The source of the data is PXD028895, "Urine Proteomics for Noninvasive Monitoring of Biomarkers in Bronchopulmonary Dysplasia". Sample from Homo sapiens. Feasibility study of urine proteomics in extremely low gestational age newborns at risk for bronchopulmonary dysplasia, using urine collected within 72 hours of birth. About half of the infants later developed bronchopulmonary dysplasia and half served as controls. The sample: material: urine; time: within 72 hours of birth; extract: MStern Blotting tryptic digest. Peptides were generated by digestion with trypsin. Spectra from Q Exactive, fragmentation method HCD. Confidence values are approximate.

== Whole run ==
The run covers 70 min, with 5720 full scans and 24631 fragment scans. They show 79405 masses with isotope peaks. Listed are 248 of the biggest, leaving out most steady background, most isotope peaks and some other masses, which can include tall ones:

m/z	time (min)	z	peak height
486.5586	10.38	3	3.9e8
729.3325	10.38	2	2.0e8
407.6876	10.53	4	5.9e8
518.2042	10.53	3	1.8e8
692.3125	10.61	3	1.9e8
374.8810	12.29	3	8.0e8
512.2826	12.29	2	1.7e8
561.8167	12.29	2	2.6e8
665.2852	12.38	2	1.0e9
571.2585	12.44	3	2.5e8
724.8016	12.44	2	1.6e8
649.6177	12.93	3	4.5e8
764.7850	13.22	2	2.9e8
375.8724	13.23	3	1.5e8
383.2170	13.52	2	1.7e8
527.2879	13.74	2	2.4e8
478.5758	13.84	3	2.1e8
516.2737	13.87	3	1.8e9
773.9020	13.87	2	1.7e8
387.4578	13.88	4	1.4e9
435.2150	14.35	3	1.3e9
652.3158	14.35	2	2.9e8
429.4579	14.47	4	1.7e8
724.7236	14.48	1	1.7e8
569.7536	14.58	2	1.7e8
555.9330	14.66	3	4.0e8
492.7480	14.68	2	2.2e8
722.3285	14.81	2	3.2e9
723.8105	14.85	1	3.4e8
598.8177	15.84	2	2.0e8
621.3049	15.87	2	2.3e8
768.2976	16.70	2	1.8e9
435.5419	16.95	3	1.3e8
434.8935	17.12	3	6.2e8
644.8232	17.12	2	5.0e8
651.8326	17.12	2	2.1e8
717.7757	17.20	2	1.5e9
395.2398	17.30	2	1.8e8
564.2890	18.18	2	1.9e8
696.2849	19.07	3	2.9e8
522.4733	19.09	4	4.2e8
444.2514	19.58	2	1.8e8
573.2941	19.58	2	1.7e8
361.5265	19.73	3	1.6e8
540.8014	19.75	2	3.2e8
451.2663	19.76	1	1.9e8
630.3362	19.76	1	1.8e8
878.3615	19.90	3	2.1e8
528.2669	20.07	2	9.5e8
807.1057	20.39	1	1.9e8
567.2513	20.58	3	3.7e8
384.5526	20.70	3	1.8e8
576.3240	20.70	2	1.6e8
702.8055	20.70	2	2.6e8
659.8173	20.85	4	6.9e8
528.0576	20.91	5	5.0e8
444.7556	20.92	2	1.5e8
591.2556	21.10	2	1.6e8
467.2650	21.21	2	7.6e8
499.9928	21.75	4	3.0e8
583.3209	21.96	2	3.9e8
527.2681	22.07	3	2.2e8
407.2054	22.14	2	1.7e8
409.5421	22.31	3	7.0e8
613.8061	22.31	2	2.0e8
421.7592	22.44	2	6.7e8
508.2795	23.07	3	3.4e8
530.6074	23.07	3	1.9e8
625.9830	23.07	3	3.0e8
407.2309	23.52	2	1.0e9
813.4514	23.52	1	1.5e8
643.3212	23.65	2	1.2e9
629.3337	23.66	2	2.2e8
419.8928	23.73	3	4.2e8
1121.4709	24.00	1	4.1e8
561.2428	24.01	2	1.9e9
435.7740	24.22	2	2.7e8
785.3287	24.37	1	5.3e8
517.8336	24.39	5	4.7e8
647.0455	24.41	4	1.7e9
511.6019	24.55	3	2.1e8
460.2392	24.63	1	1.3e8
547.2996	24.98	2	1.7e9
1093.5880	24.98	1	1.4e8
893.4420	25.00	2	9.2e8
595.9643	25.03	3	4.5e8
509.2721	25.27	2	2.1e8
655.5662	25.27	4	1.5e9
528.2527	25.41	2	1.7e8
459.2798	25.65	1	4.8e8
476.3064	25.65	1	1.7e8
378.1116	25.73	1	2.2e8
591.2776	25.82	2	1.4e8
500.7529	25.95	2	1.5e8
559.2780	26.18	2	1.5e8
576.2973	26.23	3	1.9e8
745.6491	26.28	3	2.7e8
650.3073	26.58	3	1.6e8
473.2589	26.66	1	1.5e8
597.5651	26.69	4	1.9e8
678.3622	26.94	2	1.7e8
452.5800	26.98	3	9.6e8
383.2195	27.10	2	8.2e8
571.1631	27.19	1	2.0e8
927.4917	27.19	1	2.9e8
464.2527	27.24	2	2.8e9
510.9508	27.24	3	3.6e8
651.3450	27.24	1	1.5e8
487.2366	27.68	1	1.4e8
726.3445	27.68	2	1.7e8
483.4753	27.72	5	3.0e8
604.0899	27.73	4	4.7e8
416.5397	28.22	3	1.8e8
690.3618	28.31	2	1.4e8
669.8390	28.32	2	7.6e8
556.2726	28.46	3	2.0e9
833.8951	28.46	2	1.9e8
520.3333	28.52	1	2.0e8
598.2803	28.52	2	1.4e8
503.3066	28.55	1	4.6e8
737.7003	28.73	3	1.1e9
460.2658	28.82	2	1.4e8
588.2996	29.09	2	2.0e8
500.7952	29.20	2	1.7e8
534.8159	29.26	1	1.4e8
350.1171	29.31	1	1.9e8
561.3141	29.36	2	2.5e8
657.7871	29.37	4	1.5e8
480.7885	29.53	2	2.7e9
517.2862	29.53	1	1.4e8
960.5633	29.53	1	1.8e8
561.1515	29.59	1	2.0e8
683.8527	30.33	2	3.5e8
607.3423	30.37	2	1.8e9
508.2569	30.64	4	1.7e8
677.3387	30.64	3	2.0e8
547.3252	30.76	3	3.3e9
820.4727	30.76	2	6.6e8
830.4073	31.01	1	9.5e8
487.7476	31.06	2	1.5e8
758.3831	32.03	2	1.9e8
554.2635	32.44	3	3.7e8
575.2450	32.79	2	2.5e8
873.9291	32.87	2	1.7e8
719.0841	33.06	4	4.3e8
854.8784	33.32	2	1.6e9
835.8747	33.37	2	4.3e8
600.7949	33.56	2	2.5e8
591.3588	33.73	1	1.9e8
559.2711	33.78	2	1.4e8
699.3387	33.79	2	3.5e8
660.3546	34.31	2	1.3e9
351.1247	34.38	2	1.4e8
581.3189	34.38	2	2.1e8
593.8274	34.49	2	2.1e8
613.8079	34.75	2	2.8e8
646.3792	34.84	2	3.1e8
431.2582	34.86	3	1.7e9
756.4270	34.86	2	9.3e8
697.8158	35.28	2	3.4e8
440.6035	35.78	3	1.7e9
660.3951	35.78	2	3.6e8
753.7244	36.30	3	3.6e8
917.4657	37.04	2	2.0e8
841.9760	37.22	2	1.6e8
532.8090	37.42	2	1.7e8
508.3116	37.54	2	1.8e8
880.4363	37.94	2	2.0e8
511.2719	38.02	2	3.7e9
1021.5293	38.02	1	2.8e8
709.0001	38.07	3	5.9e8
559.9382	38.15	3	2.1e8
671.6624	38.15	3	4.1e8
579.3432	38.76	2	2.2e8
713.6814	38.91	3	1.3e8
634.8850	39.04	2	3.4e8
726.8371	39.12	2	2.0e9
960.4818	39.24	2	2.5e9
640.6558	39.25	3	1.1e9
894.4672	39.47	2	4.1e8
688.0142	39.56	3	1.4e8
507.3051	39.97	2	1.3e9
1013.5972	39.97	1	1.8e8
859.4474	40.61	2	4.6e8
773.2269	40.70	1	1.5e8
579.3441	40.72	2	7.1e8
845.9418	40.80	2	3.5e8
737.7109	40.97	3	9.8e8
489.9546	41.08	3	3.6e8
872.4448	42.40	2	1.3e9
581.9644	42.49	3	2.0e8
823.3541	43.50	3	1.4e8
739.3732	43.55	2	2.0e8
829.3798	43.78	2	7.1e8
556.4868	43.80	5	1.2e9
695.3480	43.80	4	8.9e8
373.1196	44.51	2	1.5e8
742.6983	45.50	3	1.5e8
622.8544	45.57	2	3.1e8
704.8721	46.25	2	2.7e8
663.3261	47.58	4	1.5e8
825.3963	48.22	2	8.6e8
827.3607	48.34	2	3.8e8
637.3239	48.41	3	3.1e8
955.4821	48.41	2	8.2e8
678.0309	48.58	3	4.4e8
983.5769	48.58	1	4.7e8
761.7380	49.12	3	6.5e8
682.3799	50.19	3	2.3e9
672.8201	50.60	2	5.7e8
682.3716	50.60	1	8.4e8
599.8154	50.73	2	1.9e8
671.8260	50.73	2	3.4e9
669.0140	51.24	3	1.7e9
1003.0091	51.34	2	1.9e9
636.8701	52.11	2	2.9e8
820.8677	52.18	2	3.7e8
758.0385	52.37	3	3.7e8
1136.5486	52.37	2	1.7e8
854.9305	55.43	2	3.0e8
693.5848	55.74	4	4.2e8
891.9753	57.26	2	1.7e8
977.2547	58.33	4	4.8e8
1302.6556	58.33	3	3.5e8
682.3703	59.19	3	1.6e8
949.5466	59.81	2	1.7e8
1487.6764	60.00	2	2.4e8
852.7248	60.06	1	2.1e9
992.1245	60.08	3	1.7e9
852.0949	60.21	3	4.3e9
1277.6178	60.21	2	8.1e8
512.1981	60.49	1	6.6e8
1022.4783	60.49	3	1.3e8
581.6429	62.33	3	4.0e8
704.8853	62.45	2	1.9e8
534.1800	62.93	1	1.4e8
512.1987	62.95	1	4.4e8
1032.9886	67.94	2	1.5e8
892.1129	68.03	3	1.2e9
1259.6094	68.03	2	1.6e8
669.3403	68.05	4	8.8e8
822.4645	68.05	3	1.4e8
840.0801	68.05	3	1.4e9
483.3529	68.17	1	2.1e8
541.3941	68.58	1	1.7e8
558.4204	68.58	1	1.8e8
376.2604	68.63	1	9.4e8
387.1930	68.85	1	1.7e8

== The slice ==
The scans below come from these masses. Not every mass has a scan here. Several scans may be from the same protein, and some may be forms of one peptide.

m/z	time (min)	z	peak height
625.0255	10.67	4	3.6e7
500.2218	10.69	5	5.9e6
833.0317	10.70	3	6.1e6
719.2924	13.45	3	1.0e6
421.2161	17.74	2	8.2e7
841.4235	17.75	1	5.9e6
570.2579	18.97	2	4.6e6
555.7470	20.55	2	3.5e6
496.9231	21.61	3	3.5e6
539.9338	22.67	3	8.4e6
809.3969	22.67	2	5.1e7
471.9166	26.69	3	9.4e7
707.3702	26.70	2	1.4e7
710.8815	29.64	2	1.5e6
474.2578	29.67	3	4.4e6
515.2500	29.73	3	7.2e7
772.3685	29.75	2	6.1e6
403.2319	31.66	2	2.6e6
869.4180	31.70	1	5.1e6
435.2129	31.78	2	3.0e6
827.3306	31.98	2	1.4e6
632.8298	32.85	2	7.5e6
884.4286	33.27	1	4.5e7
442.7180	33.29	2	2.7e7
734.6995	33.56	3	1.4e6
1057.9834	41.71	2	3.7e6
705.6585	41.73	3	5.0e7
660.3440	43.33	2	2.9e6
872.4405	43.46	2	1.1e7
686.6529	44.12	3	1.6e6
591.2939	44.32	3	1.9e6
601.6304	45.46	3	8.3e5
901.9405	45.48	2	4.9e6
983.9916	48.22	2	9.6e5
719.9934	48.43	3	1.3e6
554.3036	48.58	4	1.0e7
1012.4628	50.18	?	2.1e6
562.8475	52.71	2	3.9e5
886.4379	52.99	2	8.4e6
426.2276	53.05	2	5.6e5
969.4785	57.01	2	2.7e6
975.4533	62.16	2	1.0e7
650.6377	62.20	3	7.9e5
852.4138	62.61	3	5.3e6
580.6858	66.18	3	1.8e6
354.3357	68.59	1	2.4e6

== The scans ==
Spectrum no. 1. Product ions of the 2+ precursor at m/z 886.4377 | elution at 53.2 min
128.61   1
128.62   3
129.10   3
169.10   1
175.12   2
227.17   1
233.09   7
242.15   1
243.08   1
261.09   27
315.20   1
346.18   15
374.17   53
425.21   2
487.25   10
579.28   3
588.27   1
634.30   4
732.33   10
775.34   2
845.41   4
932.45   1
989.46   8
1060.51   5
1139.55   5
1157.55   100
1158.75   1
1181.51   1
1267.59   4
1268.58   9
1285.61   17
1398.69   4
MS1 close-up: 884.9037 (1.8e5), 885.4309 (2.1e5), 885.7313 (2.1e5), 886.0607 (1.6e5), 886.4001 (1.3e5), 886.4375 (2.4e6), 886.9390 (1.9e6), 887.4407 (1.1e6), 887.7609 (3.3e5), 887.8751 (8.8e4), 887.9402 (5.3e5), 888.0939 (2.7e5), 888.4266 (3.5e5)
Hits:
  [+27.9949]-TMLLQPAGSLGSYSYR | fair
  T[+27.9949]MLLQPAGSLGSYSYR | speculative
Localization is not certain.
Protein: Prostaglandin-H2 D-isomerase (PTGDS, P41222)
Fragment matches under the best match:
169.10: PA internal
175.12: y1
227.17: LL internal
233.09: a2
242.15: LQ internal
243.08: b2-18
261.09: b2
346.18: a3
374.17: b3
425.21: y3
487.25: b4
579.28: y11^2
588.27: y4
634.30: y12-18^2
732.33: y6
845.41: y7
932.45: y8
989.46: y9
1060.51: y10
1139.55: y11-18
1157.55: y11
1267.59: y12-18
1268.58: y12-17
1285.61: y12
1398.69: y13

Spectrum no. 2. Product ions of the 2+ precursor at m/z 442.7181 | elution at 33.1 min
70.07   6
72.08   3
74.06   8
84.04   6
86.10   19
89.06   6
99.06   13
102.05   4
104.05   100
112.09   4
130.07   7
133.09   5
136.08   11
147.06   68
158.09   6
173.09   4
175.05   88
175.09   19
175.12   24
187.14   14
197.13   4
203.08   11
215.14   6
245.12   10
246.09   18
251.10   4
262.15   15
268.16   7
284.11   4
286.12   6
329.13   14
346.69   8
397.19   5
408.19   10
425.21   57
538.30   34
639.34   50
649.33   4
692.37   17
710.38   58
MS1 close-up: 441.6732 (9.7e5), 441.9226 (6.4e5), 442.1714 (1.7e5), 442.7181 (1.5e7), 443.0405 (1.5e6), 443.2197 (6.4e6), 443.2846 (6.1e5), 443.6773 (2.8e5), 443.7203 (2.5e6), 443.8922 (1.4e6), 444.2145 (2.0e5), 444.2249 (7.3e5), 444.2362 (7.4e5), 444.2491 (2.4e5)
Hits:
  [+43.0058]-MATLYSR | good
Protein: Prostaglandin-H2 D-isomerase (PTGDS, P41222)
Fragment matches:
74.06: Imm-T
86.10: Imm-L/I
104.05: Imm-M
112.09: Imm-R-17
136.08: Imm-Y
147.06: a1
158.09: y1-17
173.09: AT internal
175.05: b1
175.12: y1
187.14: TL-28 internal
197.13: TL-18 internal
215.14: TL internal
245.12: y2-17
246.09: b2
251.10: YS internal
262.15: y2
329.13: b3-18
346.69: y6-18^2
408.19: y3-17
425.21: y3
538.30: y4
639.34: y5
692.37: y6-18
710.38: y6

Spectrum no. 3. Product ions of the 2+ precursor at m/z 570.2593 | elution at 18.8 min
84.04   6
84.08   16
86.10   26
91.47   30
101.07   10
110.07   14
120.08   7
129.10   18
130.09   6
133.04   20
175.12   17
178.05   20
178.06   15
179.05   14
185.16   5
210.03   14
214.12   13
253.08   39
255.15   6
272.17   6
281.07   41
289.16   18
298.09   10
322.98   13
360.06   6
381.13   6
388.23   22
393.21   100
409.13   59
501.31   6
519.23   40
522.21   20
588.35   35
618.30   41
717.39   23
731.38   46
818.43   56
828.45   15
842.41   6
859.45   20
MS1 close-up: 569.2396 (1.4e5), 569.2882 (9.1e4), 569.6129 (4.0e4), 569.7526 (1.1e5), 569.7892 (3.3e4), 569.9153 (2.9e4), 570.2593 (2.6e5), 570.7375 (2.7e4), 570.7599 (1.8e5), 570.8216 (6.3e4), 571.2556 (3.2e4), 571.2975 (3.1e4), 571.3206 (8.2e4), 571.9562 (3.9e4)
Hits:
  C[+57.0215]HQ[-17.0265]LVSC[+57.0215]PR | tentative
Protein: Pro-epidermal growth factor (EGF, P01133), if the peptide is right
Fragment matches:
86.10: Imm-L/I
110.07: Imm-H
133.04: a1
175.12: y1
255.15: y2-17
272.17: y2
298.09: b2
381.13: a3
409.13: b3
519.23: y4
522.21: b4
618.30: y5
731.38: y6
842.41: y7

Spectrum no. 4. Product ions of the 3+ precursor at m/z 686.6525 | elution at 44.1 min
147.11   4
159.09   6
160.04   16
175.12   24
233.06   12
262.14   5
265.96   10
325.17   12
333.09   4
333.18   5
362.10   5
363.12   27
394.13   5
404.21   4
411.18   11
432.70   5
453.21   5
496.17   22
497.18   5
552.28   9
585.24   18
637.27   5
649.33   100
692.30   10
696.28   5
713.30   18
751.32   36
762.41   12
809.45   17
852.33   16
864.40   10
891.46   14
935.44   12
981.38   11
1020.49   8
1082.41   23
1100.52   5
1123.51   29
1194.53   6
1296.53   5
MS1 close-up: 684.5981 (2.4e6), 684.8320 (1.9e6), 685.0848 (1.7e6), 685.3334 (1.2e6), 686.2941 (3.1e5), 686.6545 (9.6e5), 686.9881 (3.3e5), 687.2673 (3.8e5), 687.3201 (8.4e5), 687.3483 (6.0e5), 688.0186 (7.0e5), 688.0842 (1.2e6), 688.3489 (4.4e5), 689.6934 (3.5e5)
Hits:
  HSWPENLACEELPVYDR | firm
Protein: Secreted frizzled-related protein 3 (FRZB, Q92765)
Fragment matches:
159.09: Imm-W
175.12: y1
233.06: CE internal
325.17: y5^2
362.10: CEE internal
411.18: b3
432.70: b7^2
453.21: y3
552.28: y4
637.27: b5
649.33: y5
751.32: b6
762.41: y6
864.40: b7
891.46: y7
935.44: b8
1020.49: y8
1123.51: y9
1194.53: y10
1296.53: b11

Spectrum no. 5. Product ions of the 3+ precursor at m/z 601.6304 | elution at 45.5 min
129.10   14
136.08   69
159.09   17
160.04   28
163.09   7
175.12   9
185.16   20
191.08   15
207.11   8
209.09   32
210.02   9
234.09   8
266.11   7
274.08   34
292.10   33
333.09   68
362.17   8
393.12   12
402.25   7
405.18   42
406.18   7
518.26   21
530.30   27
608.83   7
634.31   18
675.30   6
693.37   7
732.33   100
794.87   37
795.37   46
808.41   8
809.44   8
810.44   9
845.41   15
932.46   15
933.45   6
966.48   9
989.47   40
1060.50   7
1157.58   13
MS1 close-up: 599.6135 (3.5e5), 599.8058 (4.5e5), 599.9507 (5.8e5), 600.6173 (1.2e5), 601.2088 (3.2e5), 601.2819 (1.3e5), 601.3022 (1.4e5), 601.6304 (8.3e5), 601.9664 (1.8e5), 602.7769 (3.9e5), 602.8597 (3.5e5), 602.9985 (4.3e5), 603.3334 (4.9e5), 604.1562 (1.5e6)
Hits:
  [+43.0058]-TM[+15.9949]LLQPAGSLGSYSYR | good
Protein: Prostaglandin-H2 D-isomerase (PTGDS, P41222)
Fragment matches:
136.08: Imm-Y
175.12: y1
274.08: b2-18
292.10: b2
405.18: b3
518.26: b4
675.30: y5
732.33: y6
845.41: y7
989.47: y9
1060.50: y10

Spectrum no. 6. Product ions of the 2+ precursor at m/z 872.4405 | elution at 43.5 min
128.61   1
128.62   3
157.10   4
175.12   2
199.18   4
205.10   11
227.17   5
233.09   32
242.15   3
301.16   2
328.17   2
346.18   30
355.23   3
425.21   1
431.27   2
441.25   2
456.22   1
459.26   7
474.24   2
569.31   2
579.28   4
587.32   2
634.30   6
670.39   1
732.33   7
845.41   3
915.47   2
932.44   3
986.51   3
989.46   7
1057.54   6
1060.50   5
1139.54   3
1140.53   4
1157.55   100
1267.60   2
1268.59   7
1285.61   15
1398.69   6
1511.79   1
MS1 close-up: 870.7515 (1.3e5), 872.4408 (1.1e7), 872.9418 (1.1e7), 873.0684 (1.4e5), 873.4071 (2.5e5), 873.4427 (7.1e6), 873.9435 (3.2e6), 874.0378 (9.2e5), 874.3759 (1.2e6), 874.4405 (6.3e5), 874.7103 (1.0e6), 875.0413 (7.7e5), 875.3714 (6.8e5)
Relative to scan 5, this peptide measures about 59.00 Da lighter. The peaks in common include scan 5's y1, y6, y7, y9 and y10. Shifted by that mass: scan 5's b2 to 233.09, b3 to 346.18, b4 to 459.26.
Hits:
  TMLLQPAGSLGSYSYR | firm
Protein: Prostaglandin-H2 D-isomerase (PTGDS, P41222)
Fragment matches:
175.12: y1
199.18: LL-28 internal
205.10: a2
227.17: LL internal
233.09: b2
242.15: LQ internal
328.17: b3-18
346.18: b3
355.23: LLQ internal
425.21: y3
431.27: a4
441.25: b4-18
459.26: b4
569.31: b5-18
579.28: y11^2
587.32: b5
634.30: y12-18^2
732.33: y6
845.41: y7
932.44: y8
989.46: y9
1060.50: y10
1139.54: y11-18
1140.53: y11-17
1157.55: y11
1267.60: y12-18
1268.59: y12-17
1285.61: y12
1398.69: y13

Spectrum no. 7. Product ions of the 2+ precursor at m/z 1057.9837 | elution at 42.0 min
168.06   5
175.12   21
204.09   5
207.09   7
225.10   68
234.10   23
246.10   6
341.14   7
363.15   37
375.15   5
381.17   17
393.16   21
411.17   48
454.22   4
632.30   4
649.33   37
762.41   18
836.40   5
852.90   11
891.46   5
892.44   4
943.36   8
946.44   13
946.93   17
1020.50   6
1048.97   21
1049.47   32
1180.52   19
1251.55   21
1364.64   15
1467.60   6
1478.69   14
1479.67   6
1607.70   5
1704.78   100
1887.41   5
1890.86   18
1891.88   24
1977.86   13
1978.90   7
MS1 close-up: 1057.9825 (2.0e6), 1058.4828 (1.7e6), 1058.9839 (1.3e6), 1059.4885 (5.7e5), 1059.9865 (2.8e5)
Relative to scan 4, the neutral mass is about 57.02 Da heavier. Shared peaks include scan 4's b3, y1, y5, y6, y7 and y8. Shifted by that mass: scan 4's y9 to 1180.52, y10 to 1251.55.
Hits:
  HSWPENLAC[+57.0215]EELPVYDR | firm
Protein: Secreted frizzled-related protein 3 (FRZB, Q92765)
Fragment matches:
175.12: y1
207.09: b2-18
225.10: b2
341.14: PEN internal
393.16: b3-18
411.17: b3
632.30: y5-17
649.33: y5
762.41: y6
852.90: y14^2
891.46: y7
1020.50: y8
1048.97: precursor-18^2
1049.47: precursor-17^2
1180.52: y9
1251.55: y10
1364.64: y11
1478.69: y12
1704.78: y14
1890.86: y15
1891.88: y15 13C

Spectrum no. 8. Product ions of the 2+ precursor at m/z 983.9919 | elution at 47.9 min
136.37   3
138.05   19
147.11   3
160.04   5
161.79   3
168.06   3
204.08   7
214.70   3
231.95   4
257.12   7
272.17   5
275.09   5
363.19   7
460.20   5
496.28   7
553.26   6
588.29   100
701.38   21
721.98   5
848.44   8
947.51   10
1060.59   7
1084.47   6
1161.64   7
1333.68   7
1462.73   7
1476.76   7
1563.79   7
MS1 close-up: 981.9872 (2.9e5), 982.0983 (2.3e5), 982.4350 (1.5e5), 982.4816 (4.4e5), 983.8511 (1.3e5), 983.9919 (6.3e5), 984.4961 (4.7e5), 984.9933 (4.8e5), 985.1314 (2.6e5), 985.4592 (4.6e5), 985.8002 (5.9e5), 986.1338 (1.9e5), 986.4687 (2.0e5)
Hits:
  AQGFTED[+57.0215]TIVFLPQTDK | fair
Protein: Prostaglandin-H2 D-isomerase (PTGDS, P41222), if the peptide is right
Fragment matches:
147.11: y1
257.12: b3
363.19: y3
588.29: y5
701.38: y6
848.44: y7
947.51: y8
1060.59: y9
1161.64: y10
1333.68: y11
1462.73: y12
1563.79: y13

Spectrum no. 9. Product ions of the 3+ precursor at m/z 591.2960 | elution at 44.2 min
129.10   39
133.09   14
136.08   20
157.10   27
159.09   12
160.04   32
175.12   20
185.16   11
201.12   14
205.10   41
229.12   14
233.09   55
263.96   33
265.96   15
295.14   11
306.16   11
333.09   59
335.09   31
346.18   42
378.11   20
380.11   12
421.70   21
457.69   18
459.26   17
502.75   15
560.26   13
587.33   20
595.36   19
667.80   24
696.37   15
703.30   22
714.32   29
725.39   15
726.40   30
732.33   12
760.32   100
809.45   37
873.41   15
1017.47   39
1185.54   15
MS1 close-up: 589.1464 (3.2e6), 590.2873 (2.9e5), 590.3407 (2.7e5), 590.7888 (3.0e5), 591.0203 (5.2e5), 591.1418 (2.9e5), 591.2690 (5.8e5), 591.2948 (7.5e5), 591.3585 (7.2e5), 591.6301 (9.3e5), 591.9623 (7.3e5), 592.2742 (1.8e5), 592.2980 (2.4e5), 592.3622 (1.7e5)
Hits:
  TMLLQPAGSLGSYS[+27.9949]YR | tentative
  TMLLQPAGSLGS[+27.9949]YSYR | tentative
Localization is not certain.
Protein: Prostaglandin-H2 D-isomerase (PTGDS, P41222)
Fragment matches under the best match:
136.08: Imm-Y
175.12: y1
201.12: SL internal
205.10: a2
233.09: b2
346.18: b3
459.26: b4
587.33: b5
703.30: y5
760.32: y6
873.41: y7
1017.47: y9
1185.54: y11

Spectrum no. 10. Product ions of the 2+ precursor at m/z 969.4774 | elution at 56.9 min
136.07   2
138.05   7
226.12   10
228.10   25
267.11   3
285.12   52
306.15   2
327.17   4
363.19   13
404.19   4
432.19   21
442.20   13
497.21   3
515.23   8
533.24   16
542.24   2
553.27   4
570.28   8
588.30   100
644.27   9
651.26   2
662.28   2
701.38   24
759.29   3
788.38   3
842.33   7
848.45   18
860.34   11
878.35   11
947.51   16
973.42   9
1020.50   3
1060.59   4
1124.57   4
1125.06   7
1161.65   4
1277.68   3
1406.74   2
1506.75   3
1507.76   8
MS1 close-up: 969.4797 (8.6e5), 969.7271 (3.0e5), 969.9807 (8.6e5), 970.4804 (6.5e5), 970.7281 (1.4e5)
Hits:
  [+27.9949]-AQGFTEDTIVFLPQTDK | good
Protein: Prostaglandin-H2 D-isomerase (PTGDS, P41222)
Fragment matches:
226.12: PQ internal
228.10: b2
267.11: b3-18
285.12: b3
306.15: GFT internal
327.17: PQT internal
363.19: y3
404.19: a4
432.19: b4
515.23: b5-18
533.24: b5
570.28: y5-18
588.30: y5
644.27: b6-18
662.28: b6
701.38: y6
759.29: b7-18
848.45: y7
860.34: b8-18
878.35: b8
947.51: y8
973.42: b9-18
1060.59: y9
1161.65: y10
1506.75: y13

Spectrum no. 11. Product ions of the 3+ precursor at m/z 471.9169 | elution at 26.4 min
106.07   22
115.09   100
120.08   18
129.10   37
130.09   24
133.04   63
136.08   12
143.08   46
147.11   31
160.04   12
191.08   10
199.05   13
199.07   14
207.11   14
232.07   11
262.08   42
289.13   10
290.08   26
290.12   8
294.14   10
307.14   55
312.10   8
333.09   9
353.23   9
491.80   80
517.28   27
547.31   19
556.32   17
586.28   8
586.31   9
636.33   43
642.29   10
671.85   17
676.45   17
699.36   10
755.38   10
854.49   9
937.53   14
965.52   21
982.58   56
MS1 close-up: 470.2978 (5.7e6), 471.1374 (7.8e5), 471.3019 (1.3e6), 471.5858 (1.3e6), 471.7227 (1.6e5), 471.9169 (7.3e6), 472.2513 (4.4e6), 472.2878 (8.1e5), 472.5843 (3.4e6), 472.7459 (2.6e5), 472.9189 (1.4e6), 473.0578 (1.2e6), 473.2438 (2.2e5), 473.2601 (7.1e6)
Hits:
  AAC[+57.0215]EPVRIPLC[+57.0215]K | firm
Protein: Secreted frizzled-related protein 3 (FRZB, Q92765)
Fragment matches:
115.09: a2
129.10: y1-18
130.09: y1-17
133.04: Imm-C(cam)
143.08: b2
147.11: y1
232.07: AC[+57.0215] internal
262.08: C[+57.0215]E-28 internal
289.13: y2-18
290.08: C[+57.0215]E internal
290.12: y2-17
307.14: y2
353.23: PVR internal
491.80: y8^2
517.28: y4
547.31: y9-18^2
556.32: y9^2
636.33: y10^2
671.85: y11^2
676.45: PVRIPL internal
982.58: y8

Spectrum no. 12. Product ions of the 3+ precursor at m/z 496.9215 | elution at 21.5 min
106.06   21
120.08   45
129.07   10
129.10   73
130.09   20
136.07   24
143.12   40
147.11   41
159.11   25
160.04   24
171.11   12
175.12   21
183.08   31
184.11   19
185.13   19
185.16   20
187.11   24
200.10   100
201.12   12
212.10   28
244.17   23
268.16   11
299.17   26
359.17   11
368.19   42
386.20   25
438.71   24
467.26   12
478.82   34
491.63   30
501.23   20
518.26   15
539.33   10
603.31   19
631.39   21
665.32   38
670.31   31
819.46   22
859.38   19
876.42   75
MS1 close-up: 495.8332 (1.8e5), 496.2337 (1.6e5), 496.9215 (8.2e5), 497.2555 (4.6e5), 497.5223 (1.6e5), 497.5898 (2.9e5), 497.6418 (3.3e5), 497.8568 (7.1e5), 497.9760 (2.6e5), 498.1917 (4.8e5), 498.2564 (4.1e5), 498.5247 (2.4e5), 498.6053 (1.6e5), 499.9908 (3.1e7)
Hits:
  AQVSVQPNFQQDK | firm
Protein: Prostaglandin-H2 D-isomerase (PTGDS, P41222)
Fragment matches:
120.08: Imm-F
129.10: y1-18
130.09: y1-17
147.11: y1
159.11: VS-28 internal
183.08: b2-17
184.11: PN-28 internal
187.11: VS internal
200.10: b2
212.10: PN internal
299.17: b3
359.17: PNF internal
368.19: b4-18
386.20: b4
438.71: y7^2
467.26: b5-18
501.23: y4-17
518.26: y4
665.32: y5
876.42: y7

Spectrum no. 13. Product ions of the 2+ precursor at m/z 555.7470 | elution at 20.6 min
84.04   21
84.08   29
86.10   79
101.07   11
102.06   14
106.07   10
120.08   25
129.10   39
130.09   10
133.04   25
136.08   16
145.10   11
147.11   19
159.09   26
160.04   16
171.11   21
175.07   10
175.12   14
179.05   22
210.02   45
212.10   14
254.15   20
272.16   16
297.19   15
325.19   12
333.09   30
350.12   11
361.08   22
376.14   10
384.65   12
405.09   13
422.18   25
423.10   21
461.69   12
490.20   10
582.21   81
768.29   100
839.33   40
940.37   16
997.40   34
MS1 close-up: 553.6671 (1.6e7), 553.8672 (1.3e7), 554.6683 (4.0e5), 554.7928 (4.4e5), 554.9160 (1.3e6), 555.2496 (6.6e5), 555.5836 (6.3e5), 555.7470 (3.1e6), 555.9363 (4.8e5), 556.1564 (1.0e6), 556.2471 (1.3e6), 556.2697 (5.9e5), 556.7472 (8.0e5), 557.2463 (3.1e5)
Hits:
  LGTAWC[+57.0215]SC[+57.0215]R | firm
Protein: Pro-epidermal growth factor (EGF, P01133)
Fragment matches:
86.10: Imm-L/I
133.04: Imm-C(cam)
159.09: Imm-W
171.11: b2
175.12: y1
254.15: b3-18
272.16: b3
325.19: b4-18
376.14: y5-17^2
384.65: y5^2
422.18: y3
461.69: y7-18^2
490.20: y8-18^2
582.21: y4
768.29: y5
839.33: y6
940.37: y7
997.40: y8

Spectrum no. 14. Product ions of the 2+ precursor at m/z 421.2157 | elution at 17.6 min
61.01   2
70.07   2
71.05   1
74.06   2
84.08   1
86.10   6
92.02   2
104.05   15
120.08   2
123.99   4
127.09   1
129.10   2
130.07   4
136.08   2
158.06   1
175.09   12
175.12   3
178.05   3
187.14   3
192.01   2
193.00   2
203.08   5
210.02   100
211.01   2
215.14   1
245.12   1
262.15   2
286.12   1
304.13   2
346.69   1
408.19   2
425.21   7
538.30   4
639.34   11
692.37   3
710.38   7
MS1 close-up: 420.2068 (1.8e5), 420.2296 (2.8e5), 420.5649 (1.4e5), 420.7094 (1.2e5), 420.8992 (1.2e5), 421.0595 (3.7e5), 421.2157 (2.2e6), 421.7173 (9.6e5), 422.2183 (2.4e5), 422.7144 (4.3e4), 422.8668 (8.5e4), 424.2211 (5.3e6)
Against scan 2, the neutral mass is about 43.00 Da lighter. Recurring here: scan 2's y1, y2, y3, y4, y5 and y6. Moved by the same mass: scan 2's b2 to 203.08.
Hits:
  MATLYSR | firm
Protein: Prostaglandin-H2 D-isomerase (PTGDS, P41222)
Fragment matches:
74.06: Imm-T
86.10: Imm-L/I
104.05: Imm-M
136.08: Imm-Y
175.09: a2
175.12: y1
203.08: b2
245.12: y2-17
262.15: y2
286.12: b3-18
304.13: b3
346.69: y6-18^2
408.19: y3-17
425.21: y3
538.30: y4
639.34: y5
692.37: y6-18
710.38: y6

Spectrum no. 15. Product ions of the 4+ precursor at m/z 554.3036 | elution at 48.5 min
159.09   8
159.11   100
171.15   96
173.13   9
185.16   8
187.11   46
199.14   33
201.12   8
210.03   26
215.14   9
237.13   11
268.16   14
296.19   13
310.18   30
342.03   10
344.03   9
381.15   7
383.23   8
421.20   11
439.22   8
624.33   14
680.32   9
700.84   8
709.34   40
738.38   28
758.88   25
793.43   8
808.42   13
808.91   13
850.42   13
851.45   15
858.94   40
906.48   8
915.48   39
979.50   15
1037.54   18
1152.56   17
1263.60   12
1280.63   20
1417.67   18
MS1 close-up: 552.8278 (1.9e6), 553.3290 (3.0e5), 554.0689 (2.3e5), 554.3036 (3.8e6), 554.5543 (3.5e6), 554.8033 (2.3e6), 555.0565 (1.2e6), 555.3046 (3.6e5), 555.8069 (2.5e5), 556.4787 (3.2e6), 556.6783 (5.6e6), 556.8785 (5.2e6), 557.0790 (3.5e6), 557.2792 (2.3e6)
Hits:
  VVSVLTVVHQDWLNGKEYK | firm
Protein: Immunoglobulin heavy constant gamma 2 (IGHG2, P01859)
Fragment matches:
159.09: Imm-W
159.11: VS-28 internal
171.15: a2
173.13: TV-28 internal
187.11: VS internal
199.14: b2
201.12: TV internal
215.14: LT internal
237.13: VH internal
268.16: b3-18
310.18: y2
381.15: HQD internal
421.20: y3-18
439.22: y3
624.33: y5
700.84: y11-17^2
709.34: y11^2
738.38: y6
758.88: y12^2
808.42: y13^2
850.42: y14-17^2
851.45: y7
858.94: y14^2
906.48: y15-18^2
915.48: y15^2
1037.54: y8
1152.56: y9
1263.60: y10-17
1280.63: y10
1417.67: y11

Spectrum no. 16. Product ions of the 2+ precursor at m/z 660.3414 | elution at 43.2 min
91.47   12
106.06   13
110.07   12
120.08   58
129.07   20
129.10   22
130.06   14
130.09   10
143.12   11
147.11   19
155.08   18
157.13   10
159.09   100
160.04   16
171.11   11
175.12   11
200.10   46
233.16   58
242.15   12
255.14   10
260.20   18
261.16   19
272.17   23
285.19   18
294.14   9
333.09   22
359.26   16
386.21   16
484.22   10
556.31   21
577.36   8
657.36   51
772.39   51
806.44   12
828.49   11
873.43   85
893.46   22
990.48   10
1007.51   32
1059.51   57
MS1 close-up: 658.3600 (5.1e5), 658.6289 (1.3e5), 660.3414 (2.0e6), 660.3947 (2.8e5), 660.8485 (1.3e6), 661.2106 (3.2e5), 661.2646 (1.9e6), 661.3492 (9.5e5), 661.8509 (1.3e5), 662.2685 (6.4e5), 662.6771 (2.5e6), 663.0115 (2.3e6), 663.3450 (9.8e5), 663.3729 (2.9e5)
Hits:
  LFWTDTGINPR | firm
Protein: Pro-epidermal growth factor (EGF, P01133)
Fragment matches:
120.08: Imm-F
143.12: GI-28 internal
159.09: Imm-W
171.11: GI internal
175.12: y1
233.16: a2
255.14: y2-17
261.16: b2
272.17: y2
386.21: y3
556.31: y5
657.36: y6
772.39: y7
873.43: y8
1059.51: y9

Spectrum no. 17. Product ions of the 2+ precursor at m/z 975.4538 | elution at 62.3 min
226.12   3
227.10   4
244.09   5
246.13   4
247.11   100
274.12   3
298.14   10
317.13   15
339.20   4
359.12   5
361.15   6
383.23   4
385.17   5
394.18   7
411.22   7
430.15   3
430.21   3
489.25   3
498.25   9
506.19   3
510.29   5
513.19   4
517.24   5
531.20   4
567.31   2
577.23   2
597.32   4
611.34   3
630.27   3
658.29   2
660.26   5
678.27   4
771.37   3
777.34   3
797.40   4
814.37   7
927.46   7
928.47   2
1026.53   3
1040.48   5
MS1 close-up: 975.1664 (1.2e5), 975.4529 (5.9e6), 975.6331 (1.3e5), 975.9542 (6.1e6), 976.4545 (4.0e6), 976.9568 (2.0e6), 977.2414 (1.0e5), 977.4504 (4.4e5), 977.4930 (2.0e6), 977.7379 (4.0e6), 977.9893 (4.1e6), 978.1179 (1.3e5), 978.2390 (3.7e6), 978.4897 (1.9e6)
Hits:
  GVC[+57.0215]ISPEAIVTADGADFPM | good
Protein: Secreted frizzled-related protein 3 (FRZB, Q92765)
Fragment matches:
227.10: PE internal
244.09: ADG internal
246.13: C[+57.0215]I-28 internal
247.11: y2
274.12: C[+57.0215]I internal
298.14: PEA internal
317.13: b3
359.12: DGAD internal
361.15: C[+57.0215]IS internal
385.17: SPEA internal
394.18: y3
411.22: PEAI internal
430.21: b4
489.25: a5
510.29: PEAIV internal
517.24: b5
611.34: PEAIVT internal
814.37: b8
927.46: b9
1026.53: b10

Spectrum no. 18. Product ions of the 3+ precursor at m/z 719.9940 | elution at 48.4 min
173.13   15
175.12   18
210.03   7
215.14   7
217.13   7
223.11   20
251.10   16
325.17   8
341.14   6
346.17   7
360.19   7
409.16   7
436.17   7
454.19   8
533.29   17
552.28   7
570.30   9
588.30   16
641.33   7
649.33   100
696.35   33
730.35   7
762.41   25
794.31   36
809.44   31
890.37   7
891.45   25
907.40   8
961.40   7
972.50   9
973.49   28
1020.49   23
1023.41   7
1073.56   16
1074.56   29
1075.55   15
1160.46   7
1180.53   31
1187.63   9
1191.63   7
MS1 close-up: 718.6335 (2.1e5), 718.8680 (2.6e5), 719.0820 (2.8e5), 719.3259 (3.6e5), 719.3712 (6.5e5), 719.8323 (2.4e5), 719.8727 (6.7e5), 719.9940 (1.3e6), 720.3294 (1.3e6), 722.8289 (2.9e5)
Relative to scan 7, the neutral mass is about 43.01 Da heavier. Shared peaks include scan 7's y1, y5, y6, y7, y8 and y9. Shifted by that mass: that scan's b3 to 454.19.
Hits:
  [+43.0058]-HSWPENLAC[+57.0215]EELPVYDR | good
Protein: Secreted frizzled-related protein 3 (FRZB, Q92765)
Fragment matches:
175.12: y1
325.17: y5^2
341.14: PEN internal
360.19: PVY internal
436.17: b3-18
454.19: b3
552.28: y4
649.33: y5
762.41: y6
794.31: b6
890.37: b7-17
891.45: y7
907.40: b7
961.40: b8-17
1020.49: y8
1180.53: y9

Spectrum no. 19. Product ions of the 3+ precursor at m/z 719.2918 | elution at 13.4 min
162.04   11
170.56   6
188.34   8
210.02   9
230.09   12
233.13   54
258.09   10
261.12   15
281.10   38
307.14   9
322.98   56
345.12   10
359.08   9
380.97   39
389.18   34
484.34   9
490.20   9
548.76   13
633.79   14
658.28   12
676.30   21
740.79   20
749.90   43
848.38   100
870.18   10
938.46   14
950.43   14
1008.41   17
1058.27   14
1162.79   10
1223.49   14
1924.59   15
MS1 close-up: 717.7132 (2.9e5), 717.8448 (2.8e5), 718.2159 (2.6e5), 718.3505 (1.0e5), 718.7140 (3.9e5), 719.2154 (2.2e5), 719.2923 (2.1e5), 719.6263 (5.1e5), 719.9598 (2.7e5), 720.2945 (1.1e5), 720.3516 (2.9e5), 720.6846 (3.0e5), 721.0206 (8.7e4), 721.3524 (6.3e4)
Hits:
  PYQEGTPC[+57.0215]SQC[+57.0215]PSGYHC[+57.0215]K | good
Protein: Peptidase inhibitor 16 (PI16, Q6UXB8)
Fragment matches:
233.13: a2
261.12: b2
307.14: y2
345.12: PC[+57.0215]S internal
389.18: b3
658.28: b6-18
676.30: b6
740.79: y12^2
848.38: y7
1008.41: y8
1223.49: y10

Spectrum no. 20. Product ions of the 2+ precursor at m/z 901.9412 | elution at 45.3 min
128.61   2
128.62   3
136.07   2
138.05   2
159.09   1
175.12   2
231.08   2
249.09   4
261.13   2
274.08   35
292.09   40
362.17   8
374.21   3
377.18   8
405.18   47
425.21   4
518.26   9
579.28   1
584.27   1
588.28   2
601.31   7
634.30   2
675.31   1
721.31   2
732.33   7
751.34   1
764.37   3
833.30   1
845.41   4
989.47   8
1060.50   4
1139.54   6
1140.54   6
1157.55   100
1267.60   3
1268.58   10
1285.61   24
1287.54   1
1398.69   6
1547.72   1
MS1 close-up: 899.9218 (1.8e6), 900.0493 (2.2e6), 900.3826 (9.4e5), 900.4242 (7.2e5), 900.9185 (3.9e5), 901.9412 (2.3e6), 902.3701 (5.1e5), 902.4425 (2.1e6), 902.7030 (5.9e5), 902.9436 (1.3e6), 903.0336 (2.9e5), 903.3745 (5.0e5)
The same neutral mass as scan 5, at another charge and at about the same time. Shared peaks include scan 5's b3, b4, y1, y5, y6, y7, y9 and y10.
Hits:
  [+43.0058]-TM[+15.9949]LLQPAGSLGSYSYR | good
Protein: Prostaglandin-H2 D-isomerase (PTGDS, P41222)
Fragment matches:
136.07: Imm-Y
175.12: y1
261.13: M[+15.9949]L internal
274.08: b2-18
292.09: b2
374.21: M[+15.9949]LL internal
377.18: a3
405.18: b3
425.21: y3
518.26: b4
579.28: y11^2
588.28: y4
634.30: y12-18^2
675.31: y5
732.33: y6
845.41: y7
989.47: y9
1060.50: y10
1139.54: y11-18
1140.54: y11-18 13C
1157.55: y11
1267.60: y12-18
1268.58: y12-17
1285.61: y12
1398.69: y13

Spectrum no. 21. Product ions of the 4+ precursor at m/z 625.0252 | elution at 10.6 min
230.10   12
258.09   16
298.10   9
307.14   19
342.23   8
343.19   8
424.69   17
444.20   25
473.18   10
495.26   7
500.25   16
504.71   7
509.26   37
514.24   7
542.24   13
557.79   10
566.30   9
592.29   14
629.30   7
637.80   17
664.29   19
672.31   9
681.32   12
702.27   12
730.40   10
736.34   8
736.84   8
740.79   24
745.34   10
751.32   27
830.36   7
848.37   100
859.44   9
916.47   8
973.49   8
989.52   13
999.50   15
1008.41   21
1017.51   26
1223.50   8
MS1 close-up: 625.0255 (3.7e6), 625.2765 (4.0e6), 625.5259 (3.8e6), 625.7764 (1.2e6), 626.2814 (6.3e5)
Relative to scan 19, this peptide measures about 341.22 Da heavier. The peaks in common include that scan's y2, y7, y8, y10 and y12^2. Shifted by that mass: scan 19's b3 to 730.40 (b6 here), b6 to 1017.51 (b9 here).
Hits:
  GKRPYQEGTPC[+57.0215]SQC[+57.0215]PSGYHC[+57.0215]K | firm
Protein: Peptidase inhibitor 16 (PI16, Q6UXB8)
Fragment matches:
230.10: PC[+57.0215]-28 internal
258.09: PC[+57.0215] internal
298.10: HC[+57.0215] internal
307.14: y2
342.23: b3
424.69: y7^2
444.20: y3
473.18: PC[+57.0215]SQ internal
500.25: b9-18^2
504.71: y8^2
509.26: b9^2
542.24: PSGYH internal
557.79: b10^2
637.80: b11^2
664.29: y5
672.31: b12-18^2
681.32: b12^2
702.27: PSGYHC[+57.0215] internal
730.40: b6
736.34: b13-18^2
736.84: b13-17^2
740.79: y12^2
745.34: b13^2
751.32: y6
830.36: y7-18
848.37: y7
859.44: b7
916.47: b8
989.52: a9
999.50: b9-18
1008.41: y8
1017.51: b9
1223.50: y10

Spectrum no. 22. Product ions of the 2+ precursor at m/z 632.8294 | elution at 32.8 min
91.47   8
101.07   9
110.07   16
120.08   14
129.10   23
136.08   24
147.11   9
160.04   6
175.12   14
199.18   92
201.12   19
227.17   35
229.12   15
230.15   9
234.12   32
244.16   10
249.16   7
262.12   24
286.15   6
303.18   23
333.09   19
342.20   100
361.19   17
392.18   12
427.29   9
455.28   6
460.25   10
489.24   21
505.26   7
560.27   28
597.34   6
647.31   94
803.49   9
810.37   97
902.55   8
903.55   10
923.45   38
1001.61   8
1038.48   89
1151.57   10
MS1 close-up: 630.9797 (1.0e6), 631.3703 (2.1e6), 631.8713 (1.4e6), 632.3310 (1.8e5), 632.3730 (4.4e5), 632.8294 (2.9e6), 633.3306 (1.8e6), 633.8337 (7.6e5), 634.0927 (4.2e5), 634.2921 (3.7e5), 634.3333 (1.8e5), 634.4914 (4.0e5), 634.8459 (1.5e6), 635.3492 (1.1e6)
Hits:
  LLDLYSAGEQR | firm
Protein: Matrix remodeling-associated protein 8 (MXRA8, Q9BRK3)
Fragment matches:
101.07: Imm-Q
136.08: Imm-Y
175.12: y1
199.18: a2
201.12: LD-28 internal
227.17: b2
229.12: LD internal
286.15: y2-17
303.18: y2
342.20: b3
392.18: DLY internal
427.29: a4
455.28: b4
489.24: y4
505.26: LDLY internal
560.27: y5
647.31: y6
810.37: y7
923.45: y8
1038.48: y9
1151.57: y10

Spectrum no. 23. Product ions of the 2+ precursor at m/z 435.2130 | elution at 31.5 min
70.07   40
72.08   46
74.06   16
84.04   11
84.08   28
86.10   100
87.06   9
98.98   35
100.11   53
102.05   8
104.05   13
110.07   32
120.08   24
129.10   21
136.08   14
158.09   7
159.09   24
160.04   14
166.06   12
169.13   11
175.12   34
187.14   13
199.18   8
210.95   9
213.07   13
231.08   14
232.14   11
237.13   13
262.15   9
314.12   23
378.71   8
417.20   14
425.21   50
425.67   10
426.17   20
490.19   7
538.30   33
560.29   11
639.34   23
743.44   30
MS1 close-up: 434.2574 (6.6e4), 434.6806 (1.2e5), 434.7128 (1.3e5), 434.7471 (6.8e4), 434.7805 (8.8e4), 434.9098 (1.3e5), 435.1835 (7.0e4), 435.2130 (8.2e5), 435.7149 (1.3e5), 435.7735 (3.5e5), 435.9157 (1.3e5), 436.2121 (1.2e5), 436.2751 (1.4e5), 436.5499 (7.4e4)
Against scan 14, the neutral mass is about 27.99 Da heavier. The peaks in common include that scan's y1, y2, y3, y4 and y5. Moved by the same mass: that scan's b2 to 231.08.
Hits:
  [+27.9949]-MATLYSR | good
Protein: Prostaglandin-H2 D-isomerase (PTGDS, P41222)
Fragment matches:
74.06: Imm-T
86.10: Imm-L/I
104.05: Imm-M
136.08: Imm-Y
158.09: y1-17
160.04: b1
175.12: y1
213.07: b2-18
231.08: b2
262.15: y2
314.12: b3-18
425.21: y3
538.30: y4
639.34: y5

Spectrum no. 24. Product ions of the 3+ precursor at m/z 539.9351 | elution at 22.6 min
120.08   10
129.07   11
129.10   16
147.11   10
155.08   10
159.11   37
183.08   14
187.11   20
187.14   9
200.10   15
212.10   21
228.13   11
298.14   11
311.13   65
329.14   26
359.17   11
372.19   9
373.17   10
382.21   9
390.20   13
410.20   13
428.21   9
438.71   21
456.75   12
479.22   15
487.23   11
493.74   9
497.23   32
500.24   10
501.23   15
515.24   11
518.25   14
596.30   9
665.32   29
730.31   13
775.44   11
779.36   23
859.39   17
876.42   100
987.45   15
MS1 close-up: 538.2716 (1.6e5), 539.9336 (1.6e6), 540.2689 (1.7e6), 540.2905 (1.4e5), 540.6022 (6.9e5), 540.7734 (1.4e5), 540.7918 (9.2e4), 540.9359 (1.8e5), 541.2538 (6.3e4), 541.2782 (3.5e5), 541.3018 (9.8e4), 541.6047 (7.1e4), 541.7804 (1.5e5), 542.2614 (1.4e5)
Compared with scan 12, the neutral mass is about 129.04 Da heavier. Shared peaks include scan 12's y1, y4, y5, y7 and y7^2. Moved by the same mass: that scan's b2 to 329.14 (b3 here), b3 to 428.21 (b4 here), b4 to 515.24 (b5 here).
Hits:
  EAQVSVQPNFQQDK | firm
Protein: Prostaglandin-H2 D-isomerase (PTGDS, P41222)
Fragment matches:
120.08: Imm-F
129.10: y1-18
147.11: y1
159.11: VS-28 internal
183.08: b2-18
187.11: VS internal
200.10: AQ internal
212.10: PN internal
228.13: QV internal
311.13: b3-18
329.14: b3
359.17: PNF internal
372.19: y3-18
373.17: y3-17
390.20: y3
410.20: b4-18
428.21: b4
438.71: y7^2
487.23: QPNF internal
493.74: y8-18^2
497.23: b5-18
500.24: y4-18
501.23: y4-17
515.24: b5
518.25: y4
596.30: b6-18
665.32: y5
730.31: PNFQQD internal
779.36: y6
859.39: y7-17
876.42: y7
987.45: y8-17

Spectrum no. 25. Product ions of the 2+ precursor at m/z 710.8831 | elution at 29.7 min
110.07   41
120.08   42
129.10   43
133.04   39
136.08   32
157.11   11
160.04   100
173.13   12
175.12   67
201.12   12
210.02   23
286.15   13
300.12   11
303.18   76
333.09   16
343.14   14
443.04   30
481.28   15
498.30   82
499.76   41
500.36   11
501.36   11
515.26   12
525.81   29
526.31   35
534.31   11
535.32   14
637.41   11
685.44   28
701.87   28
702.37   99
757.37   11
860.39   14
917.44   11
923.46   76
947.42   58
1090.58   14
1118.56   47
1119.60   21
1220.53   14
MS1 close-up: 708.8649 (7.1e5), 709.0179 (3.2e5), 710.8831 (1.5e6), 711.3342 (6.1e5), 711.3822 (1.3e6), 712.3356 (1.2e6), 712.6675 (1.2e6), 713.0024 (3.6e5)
Compared with scan 22, the neutral mass is about 156.11 Da heavier. The peaks in common include scan 22's y1, y2 and y8. Shifted by that mass: scan 22's b3 to 498.30 (b4 here).
Hits:
  RLLDLYSAGEQR | good
Protein: Matrix remodeling-associated protein 8 (MXRA8, Q9BRK3)
Fragment matches:
136.08: Imm-Y
157.11: y1-18
175.12: y1
286.15: y2-17
303.18: y2
481.28: b4-17
498.30: b4
701.87: precursor-18^2
702.37: precursor-17^2
923.46: y8

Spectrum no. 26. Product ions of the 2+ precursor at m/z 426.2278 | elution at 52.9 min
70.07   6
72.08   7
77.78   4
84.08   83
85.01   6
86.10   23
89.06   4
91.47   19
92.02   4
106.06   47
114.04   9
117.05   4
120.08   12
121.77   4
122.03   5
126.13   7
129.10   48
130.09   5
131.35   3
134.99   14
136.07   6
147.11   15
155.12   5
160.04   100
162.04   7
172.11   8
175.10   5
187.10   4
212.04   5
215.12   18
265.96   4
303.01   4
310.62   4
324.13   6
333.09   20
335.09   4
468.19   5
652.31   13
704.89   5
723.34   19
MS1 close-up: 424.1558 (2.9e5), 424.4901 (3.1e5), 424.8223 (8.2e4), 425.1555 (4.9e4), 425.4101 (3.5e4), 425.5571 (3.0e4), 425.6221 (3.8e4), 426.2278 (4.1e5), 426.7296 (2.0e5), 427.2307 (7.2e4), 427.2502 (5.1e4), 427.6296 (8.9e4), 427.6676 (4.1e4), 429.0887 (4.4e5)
Hits:
  KAALSMCK | fair
Protein: Prostaglandin-H2 D-isomerase (PTGDS, P41222), if the peptide is right
Fragment matches:
84.08: Imm-K-17
86.10: Imm-L/I
129.10: y1-18
130.09: y1-17
147.11: y1
468.19: y4
652.31: y6
723.34: y7

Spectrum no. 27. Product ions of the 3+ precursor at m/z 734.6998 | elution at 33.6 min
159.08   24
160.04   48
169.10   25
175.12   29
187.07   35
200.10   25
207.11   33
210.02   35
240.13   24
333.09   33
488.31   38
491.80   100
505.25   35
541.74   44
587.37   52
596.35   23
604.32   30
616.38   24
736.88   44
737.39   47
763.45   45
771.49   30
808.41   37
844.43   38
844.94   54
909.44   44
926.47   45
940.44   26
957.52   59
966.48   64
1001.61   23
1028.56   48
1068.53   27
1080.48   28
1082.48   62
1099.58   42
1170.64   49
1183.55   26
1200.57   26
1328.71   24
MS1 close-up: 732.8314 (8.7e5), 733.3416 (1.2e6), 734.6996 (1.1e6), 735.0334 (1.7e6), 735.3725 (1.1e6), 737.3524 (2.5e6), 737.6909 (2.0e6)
Hits:
  VSAQESQGSSAAAAGHFLSLQR | good
Protein: Apical endosomal glycoprotein (MAMDC4, Q6UXC1)
Fragment matches:
169.10: b2-18
175.12: y1
200.10: AAG internal
240.13: b3-18
616.38: y5
736.88: y15^2
737.39: y15^2 13C
763.45: y6
844.43: y17^2
844.94: y17^2 13C
957.52: y8
1028.56: y9
1099.58: y10
1170.64: y11
1328.71: y13

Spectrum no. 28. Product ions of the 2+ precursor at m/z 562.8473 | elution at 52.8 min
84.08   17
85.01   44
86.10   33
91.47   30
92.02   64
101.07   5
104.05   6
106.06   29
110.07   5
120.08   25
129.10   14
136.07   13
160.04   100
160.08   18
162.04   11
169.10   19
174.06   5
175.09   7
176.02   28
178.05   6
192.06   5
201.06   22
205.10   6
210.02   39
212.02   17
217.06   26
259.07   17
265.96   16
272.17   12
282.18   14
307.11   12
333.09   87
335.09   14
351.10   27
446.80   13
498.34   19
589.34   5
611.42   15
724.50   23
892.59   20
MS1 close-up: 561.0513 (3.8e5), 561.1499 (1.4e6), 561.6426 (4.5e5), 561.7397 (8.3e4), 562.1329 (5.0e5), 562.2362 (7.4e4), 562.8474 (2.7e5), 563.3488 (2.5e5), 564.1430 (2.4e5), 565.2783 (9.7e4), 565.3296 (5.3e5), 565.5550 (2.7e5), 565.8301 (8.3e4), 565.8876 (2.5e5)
Hits:
  MTPALLLLPR | firm
Protein: Muellerian-inhibiting factor (AMH, P03971)
Fragment matches:
86.10: Imm-L/I
104.05: Imm-M
205.10: a2
272.17: y2
446.80: y8^2
498.34: y4
611.42: y5
724.50: y6
892.59: y8

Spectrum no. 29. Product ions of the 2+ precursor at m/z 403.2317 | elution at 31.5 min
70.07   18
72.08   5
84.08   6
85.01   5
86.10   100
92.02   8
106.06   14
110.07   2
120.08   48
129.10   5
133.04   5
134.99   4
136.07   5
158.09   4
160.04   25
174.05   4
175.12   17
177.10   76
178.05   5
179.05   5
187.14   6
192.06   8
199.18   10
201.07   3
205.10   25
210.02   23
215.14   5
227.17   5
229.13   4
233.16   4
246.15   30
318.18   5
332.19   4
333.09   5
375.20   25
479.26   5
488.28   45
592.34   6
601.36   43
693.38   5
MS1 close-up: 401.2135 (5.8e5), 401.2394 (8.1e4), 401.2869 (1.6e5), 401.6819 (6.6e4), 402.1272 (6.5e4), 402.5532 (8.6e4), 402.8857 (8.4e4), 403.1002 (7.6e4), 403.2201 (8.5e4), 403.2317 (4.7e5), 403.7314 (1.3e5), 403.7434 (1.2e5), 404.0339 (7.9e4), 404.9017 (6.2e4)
Hits:
  GFLLEAR | firm
Protein: Ferric-chelate reductase 1 (FRRS1, Q6ZNA5)
Fragment matches:
86.10: Imm-L/I
120.08: Imm-F
158.09: y1-17
175.12: y1
177.10: a2
199.18: LL-28 internal
205.10: b2
227.17: LL internal
229.13: y2-17
246.15: y2
318.18: b3
375.20: y3
488.28: y4
601.36: y5

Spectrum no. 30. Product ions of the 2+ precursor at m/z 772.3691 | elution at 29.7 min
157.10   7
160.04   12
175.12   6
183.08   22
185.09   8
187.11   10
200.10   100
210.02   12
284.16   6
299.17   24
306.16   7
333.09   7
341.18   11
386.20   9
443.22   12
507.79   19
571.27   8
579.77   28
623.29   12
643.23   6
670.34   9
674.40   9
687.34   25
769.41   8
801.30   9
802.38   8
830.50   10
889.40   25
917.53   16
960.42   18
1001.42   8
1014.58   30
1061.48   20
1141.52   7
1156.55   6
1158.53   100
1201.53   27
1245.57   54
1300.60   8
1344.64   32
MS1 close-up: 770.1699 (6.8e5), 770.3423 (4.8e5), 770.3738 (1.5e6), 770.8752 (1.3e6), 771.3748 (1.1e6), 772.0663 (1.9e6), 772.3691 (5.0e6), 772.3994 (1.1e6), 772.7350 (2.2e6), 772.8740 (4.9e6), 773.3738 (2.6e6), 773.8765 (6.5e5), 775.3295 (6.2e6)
Hits:
  AQVSPTASDMLHMR | firm
Protein: Peptidase inhibitor 16 (PI16, Q6UXB8)
Fragment matches:
157.10: SP-28 internal
175.12: y1
183.08: b2-17
185.09: SP internal
187.11: VS internal
200.10: b2
284.16: VSP internal
299.17: b3
306.16: y2
386.20: b4
443.22: y3
579.77: y10^2
623.29: y11^2
687.34: y5
889.40: y7
1061.48: y9
1158.53: y10
1245.57: y11
1344.64: y12
Likely also present: VTTVASHTSDSDVPSGVTEVVVK (3+, m/z 772.07): y6 674.40, y8 830.50, y9 917.53, y10 1014.58, b12 1201.53, b13 1300.60

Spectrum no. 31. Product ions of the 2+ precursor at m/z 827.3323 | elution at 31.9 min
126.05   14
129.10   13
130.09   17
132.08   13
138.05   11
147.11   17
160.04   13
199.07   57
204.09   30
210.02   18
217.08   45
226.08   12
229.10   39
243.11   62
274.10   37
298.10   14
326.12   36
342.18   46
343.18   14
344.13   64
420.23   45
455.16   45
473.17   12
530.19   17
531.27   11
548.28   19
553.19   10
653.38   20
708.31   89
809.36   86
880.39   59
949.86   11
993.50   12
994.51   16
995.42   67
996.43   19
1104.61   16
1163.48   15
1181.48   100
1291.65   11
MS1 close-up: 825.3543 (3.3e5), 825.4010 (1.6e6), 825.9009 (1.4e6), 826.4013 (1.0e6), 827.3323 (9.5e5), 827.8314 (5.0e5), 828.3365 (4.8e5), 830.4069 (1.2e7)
Hits:
  C[+39.9949]ISEGEDATC[+57.0215]QC[+57.0215]LK | fair
Protein: Pro-epidermal growth factor (EGF, P01133), if the peptide is right
Fragment matches:
129.10: y1-18
130.09: y1-17
147.11: y1
199.07: SE-18 internal
217.08: SE internal
229.10: a2
274.10: SEG internal
326.12: b3-18
344.13: b3
420.23: y3
455.16: b4-18
473.17: b4
530.19: b5
548.28: y4
708.31: y5
809.36: y6
880.39: y7
995.42: y8
1163.48: y10-18
1181.48: y10

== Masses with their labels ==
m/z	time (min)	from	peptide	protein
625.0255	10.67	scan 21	GKRPYQEGTPC[+57.0215]SQC[+57.0215]PSGYHC[+57.0215]K	PI16
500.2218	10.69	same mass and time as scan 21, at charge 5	GKRPYQEGTPC[+57.0215]SQC[+57.0215]PSGYHC[+57.0215]K	PI16
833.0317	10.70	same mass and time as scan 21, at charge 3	GKRPYQEGTPC[+57.0215]SQC[+57.0215]PSGYHC[+57.0215]K	PI16
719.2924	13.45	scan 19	PYQEGTPC[+57.0215]SQC[+57.0215]PSGYHC[+57.0215]K	PI16
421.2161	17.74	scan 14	MATLYSR	PTGDS
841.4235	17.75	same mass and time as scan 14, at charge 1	MATLYSR	PTGDS
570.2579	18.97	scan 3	C[+57.0215]HQ[-17.0265]LVSC[+57.0215]PR (uncertain)	EGF, if the peptide is right
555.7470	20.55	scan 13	LGTAWC[+57.0215]SC[+57.0215]R	EGF
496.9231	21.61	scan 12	AQVSVQPNFQQDK	PTGDS
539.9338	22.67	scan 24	EAQVSVQPNFQQDK	PTGDS
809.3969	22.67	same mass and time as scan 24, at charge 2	EAQVSVQPNFQQDK	PTGDS
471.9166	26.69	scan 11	AAC[+57.0215]EPVRIPLC[+57.0215]K	FRZB
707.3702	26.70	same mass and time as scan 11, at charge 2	AAC[+57.0215]EPVRIPLC[+57.0215]K	FRZB
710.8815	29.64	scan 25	RLLDLYSAGEQR	MXRA8
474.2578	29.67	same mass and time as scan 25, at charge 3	RLLDLYSAGEQR	MXRA8
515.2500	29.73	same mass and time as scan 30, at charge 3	AQVSPTASDMLHMR	PI16
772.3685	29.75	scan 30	AQVSPTASDMLHMR	PI16
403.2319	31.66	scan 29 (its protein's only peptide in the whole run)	GFLLEAR	FRRS1 (rests on one peptide)
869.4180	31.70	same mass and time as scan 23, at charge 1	[+27.9949]-MATLYSR	PTGDS
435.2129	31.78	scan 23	[+27.9949]-MATLYSR	PTGDS
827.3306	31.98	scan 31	C[+39.9949]ISEGEDATC[+57.0215]QC[+57.0215]LK (uncertain)	EGF, if the peptide is right
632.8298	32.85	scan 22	LLDLYSAGEQR	MXRA8
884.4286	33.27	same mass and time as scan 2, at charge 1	[+43.0058]-MATLYSR	PTGDS
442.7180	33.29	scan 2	[+43.0058]-MATLYSR	PTGDS
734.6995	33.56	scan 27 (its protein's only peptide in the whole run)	VSAQESQGSSAAAAGHFLSLQR	MAMDC4 (rests on one peptide)
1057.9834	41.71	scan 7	HSWPENLAC[+57.0215]EELPVYDR	FRZB
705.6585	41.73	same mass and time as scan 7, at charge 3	HSWPENLAC[+57.0215]EELPVYDR	FRZB
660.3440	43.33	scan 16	LFWTDTGINPR	EGF
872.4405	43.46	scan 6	TMLLQPAGSLGSYSYR	PTGDS
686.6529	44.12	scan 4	HSWPENLACEELPVYDR	FRZB
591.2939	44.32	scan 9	TMLLQPAGSLGSYS[+27.9949]YR (site uncertain)	PTGDS
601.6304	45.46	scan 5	[+43.0058]-TM[+15.9949]LLQPAGSLGSYSYR	PTGDS
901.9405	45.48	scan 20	[+43.0058]-TM[+15.9949]LLQPAGSLGSYSYR	PTGDS
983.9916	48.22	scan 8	AQGFTED[+57.0215]TIVFLPQTDK (uncertain)	PTGDS, if the peptide is right
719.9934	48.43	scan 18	[+43.0058]-HSWPENLAC[+57.0215]EELPVYDR	FRZB
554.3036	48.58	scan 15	VVSVLTVVHQDWLNGKEYK	IGHG2
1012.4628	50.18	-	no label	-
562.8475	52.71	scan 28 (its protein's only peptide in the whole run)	MTPALLLLPR	AMH (rests on one peptide)
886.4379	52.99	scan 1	[+27.9949]-TMLLQPAGSLGSYSYR (site uncertain)	PTGDS
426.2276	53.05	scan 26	KAALSMCK (uncertain)	PTGDS, if the peptide is right
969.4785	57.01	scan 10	[+27.9949]-AQGFTEDTIVFLPQTDK	PTGDS
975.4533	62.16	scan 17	GVC[+57.0215]ISPEAIVTADGADFPM	FRZB
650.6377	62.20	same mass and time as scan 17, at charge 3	GVC[+57.0215]ISPEAIVTADGADFPM	FRZB
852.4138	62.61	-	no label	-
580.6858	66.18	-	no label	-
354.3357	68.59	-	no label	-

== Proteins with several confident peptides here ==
- Scans 1, 2, 5, 6, 9, 10, 12, 14, 20, 23 and 24: 5 peptides of Prostaglandin-H2 D-isomerase (PTGDS, P41222). These scans cover residues 25-38, 93-108, 145-151 and 169-185 of its 190 residues. Scans 8 and 26 may belong here too.
- Scans 4, 7, 11, 17 and 18: 3 peptides of Secreted frizzled-related protein 3 (FRZB, Q92765). These scans cover residues 33-44 and 128-163 of its 325 residues.
- Scans 13 and 16: 2 peptides of Pro-epidermal growth factor (EGF, P01133). These scans cover residues 612-622 and 760-768 of its 1207 residues. Scans 3 and 31 may belong here too.
- Scans 19, 21 and 30: 3 peptides of Peptidase inhibitor 16 (PI16, Q6UXB8). These scans cover residues 45-58 and 173-193 of its 463 residues.
- Scans 22 and 25: 2 peptides of Matrix remodeling-associated protein 8 (MXRA8, Q9BRK3). These scans cover residues 87-98 of its 442 residues.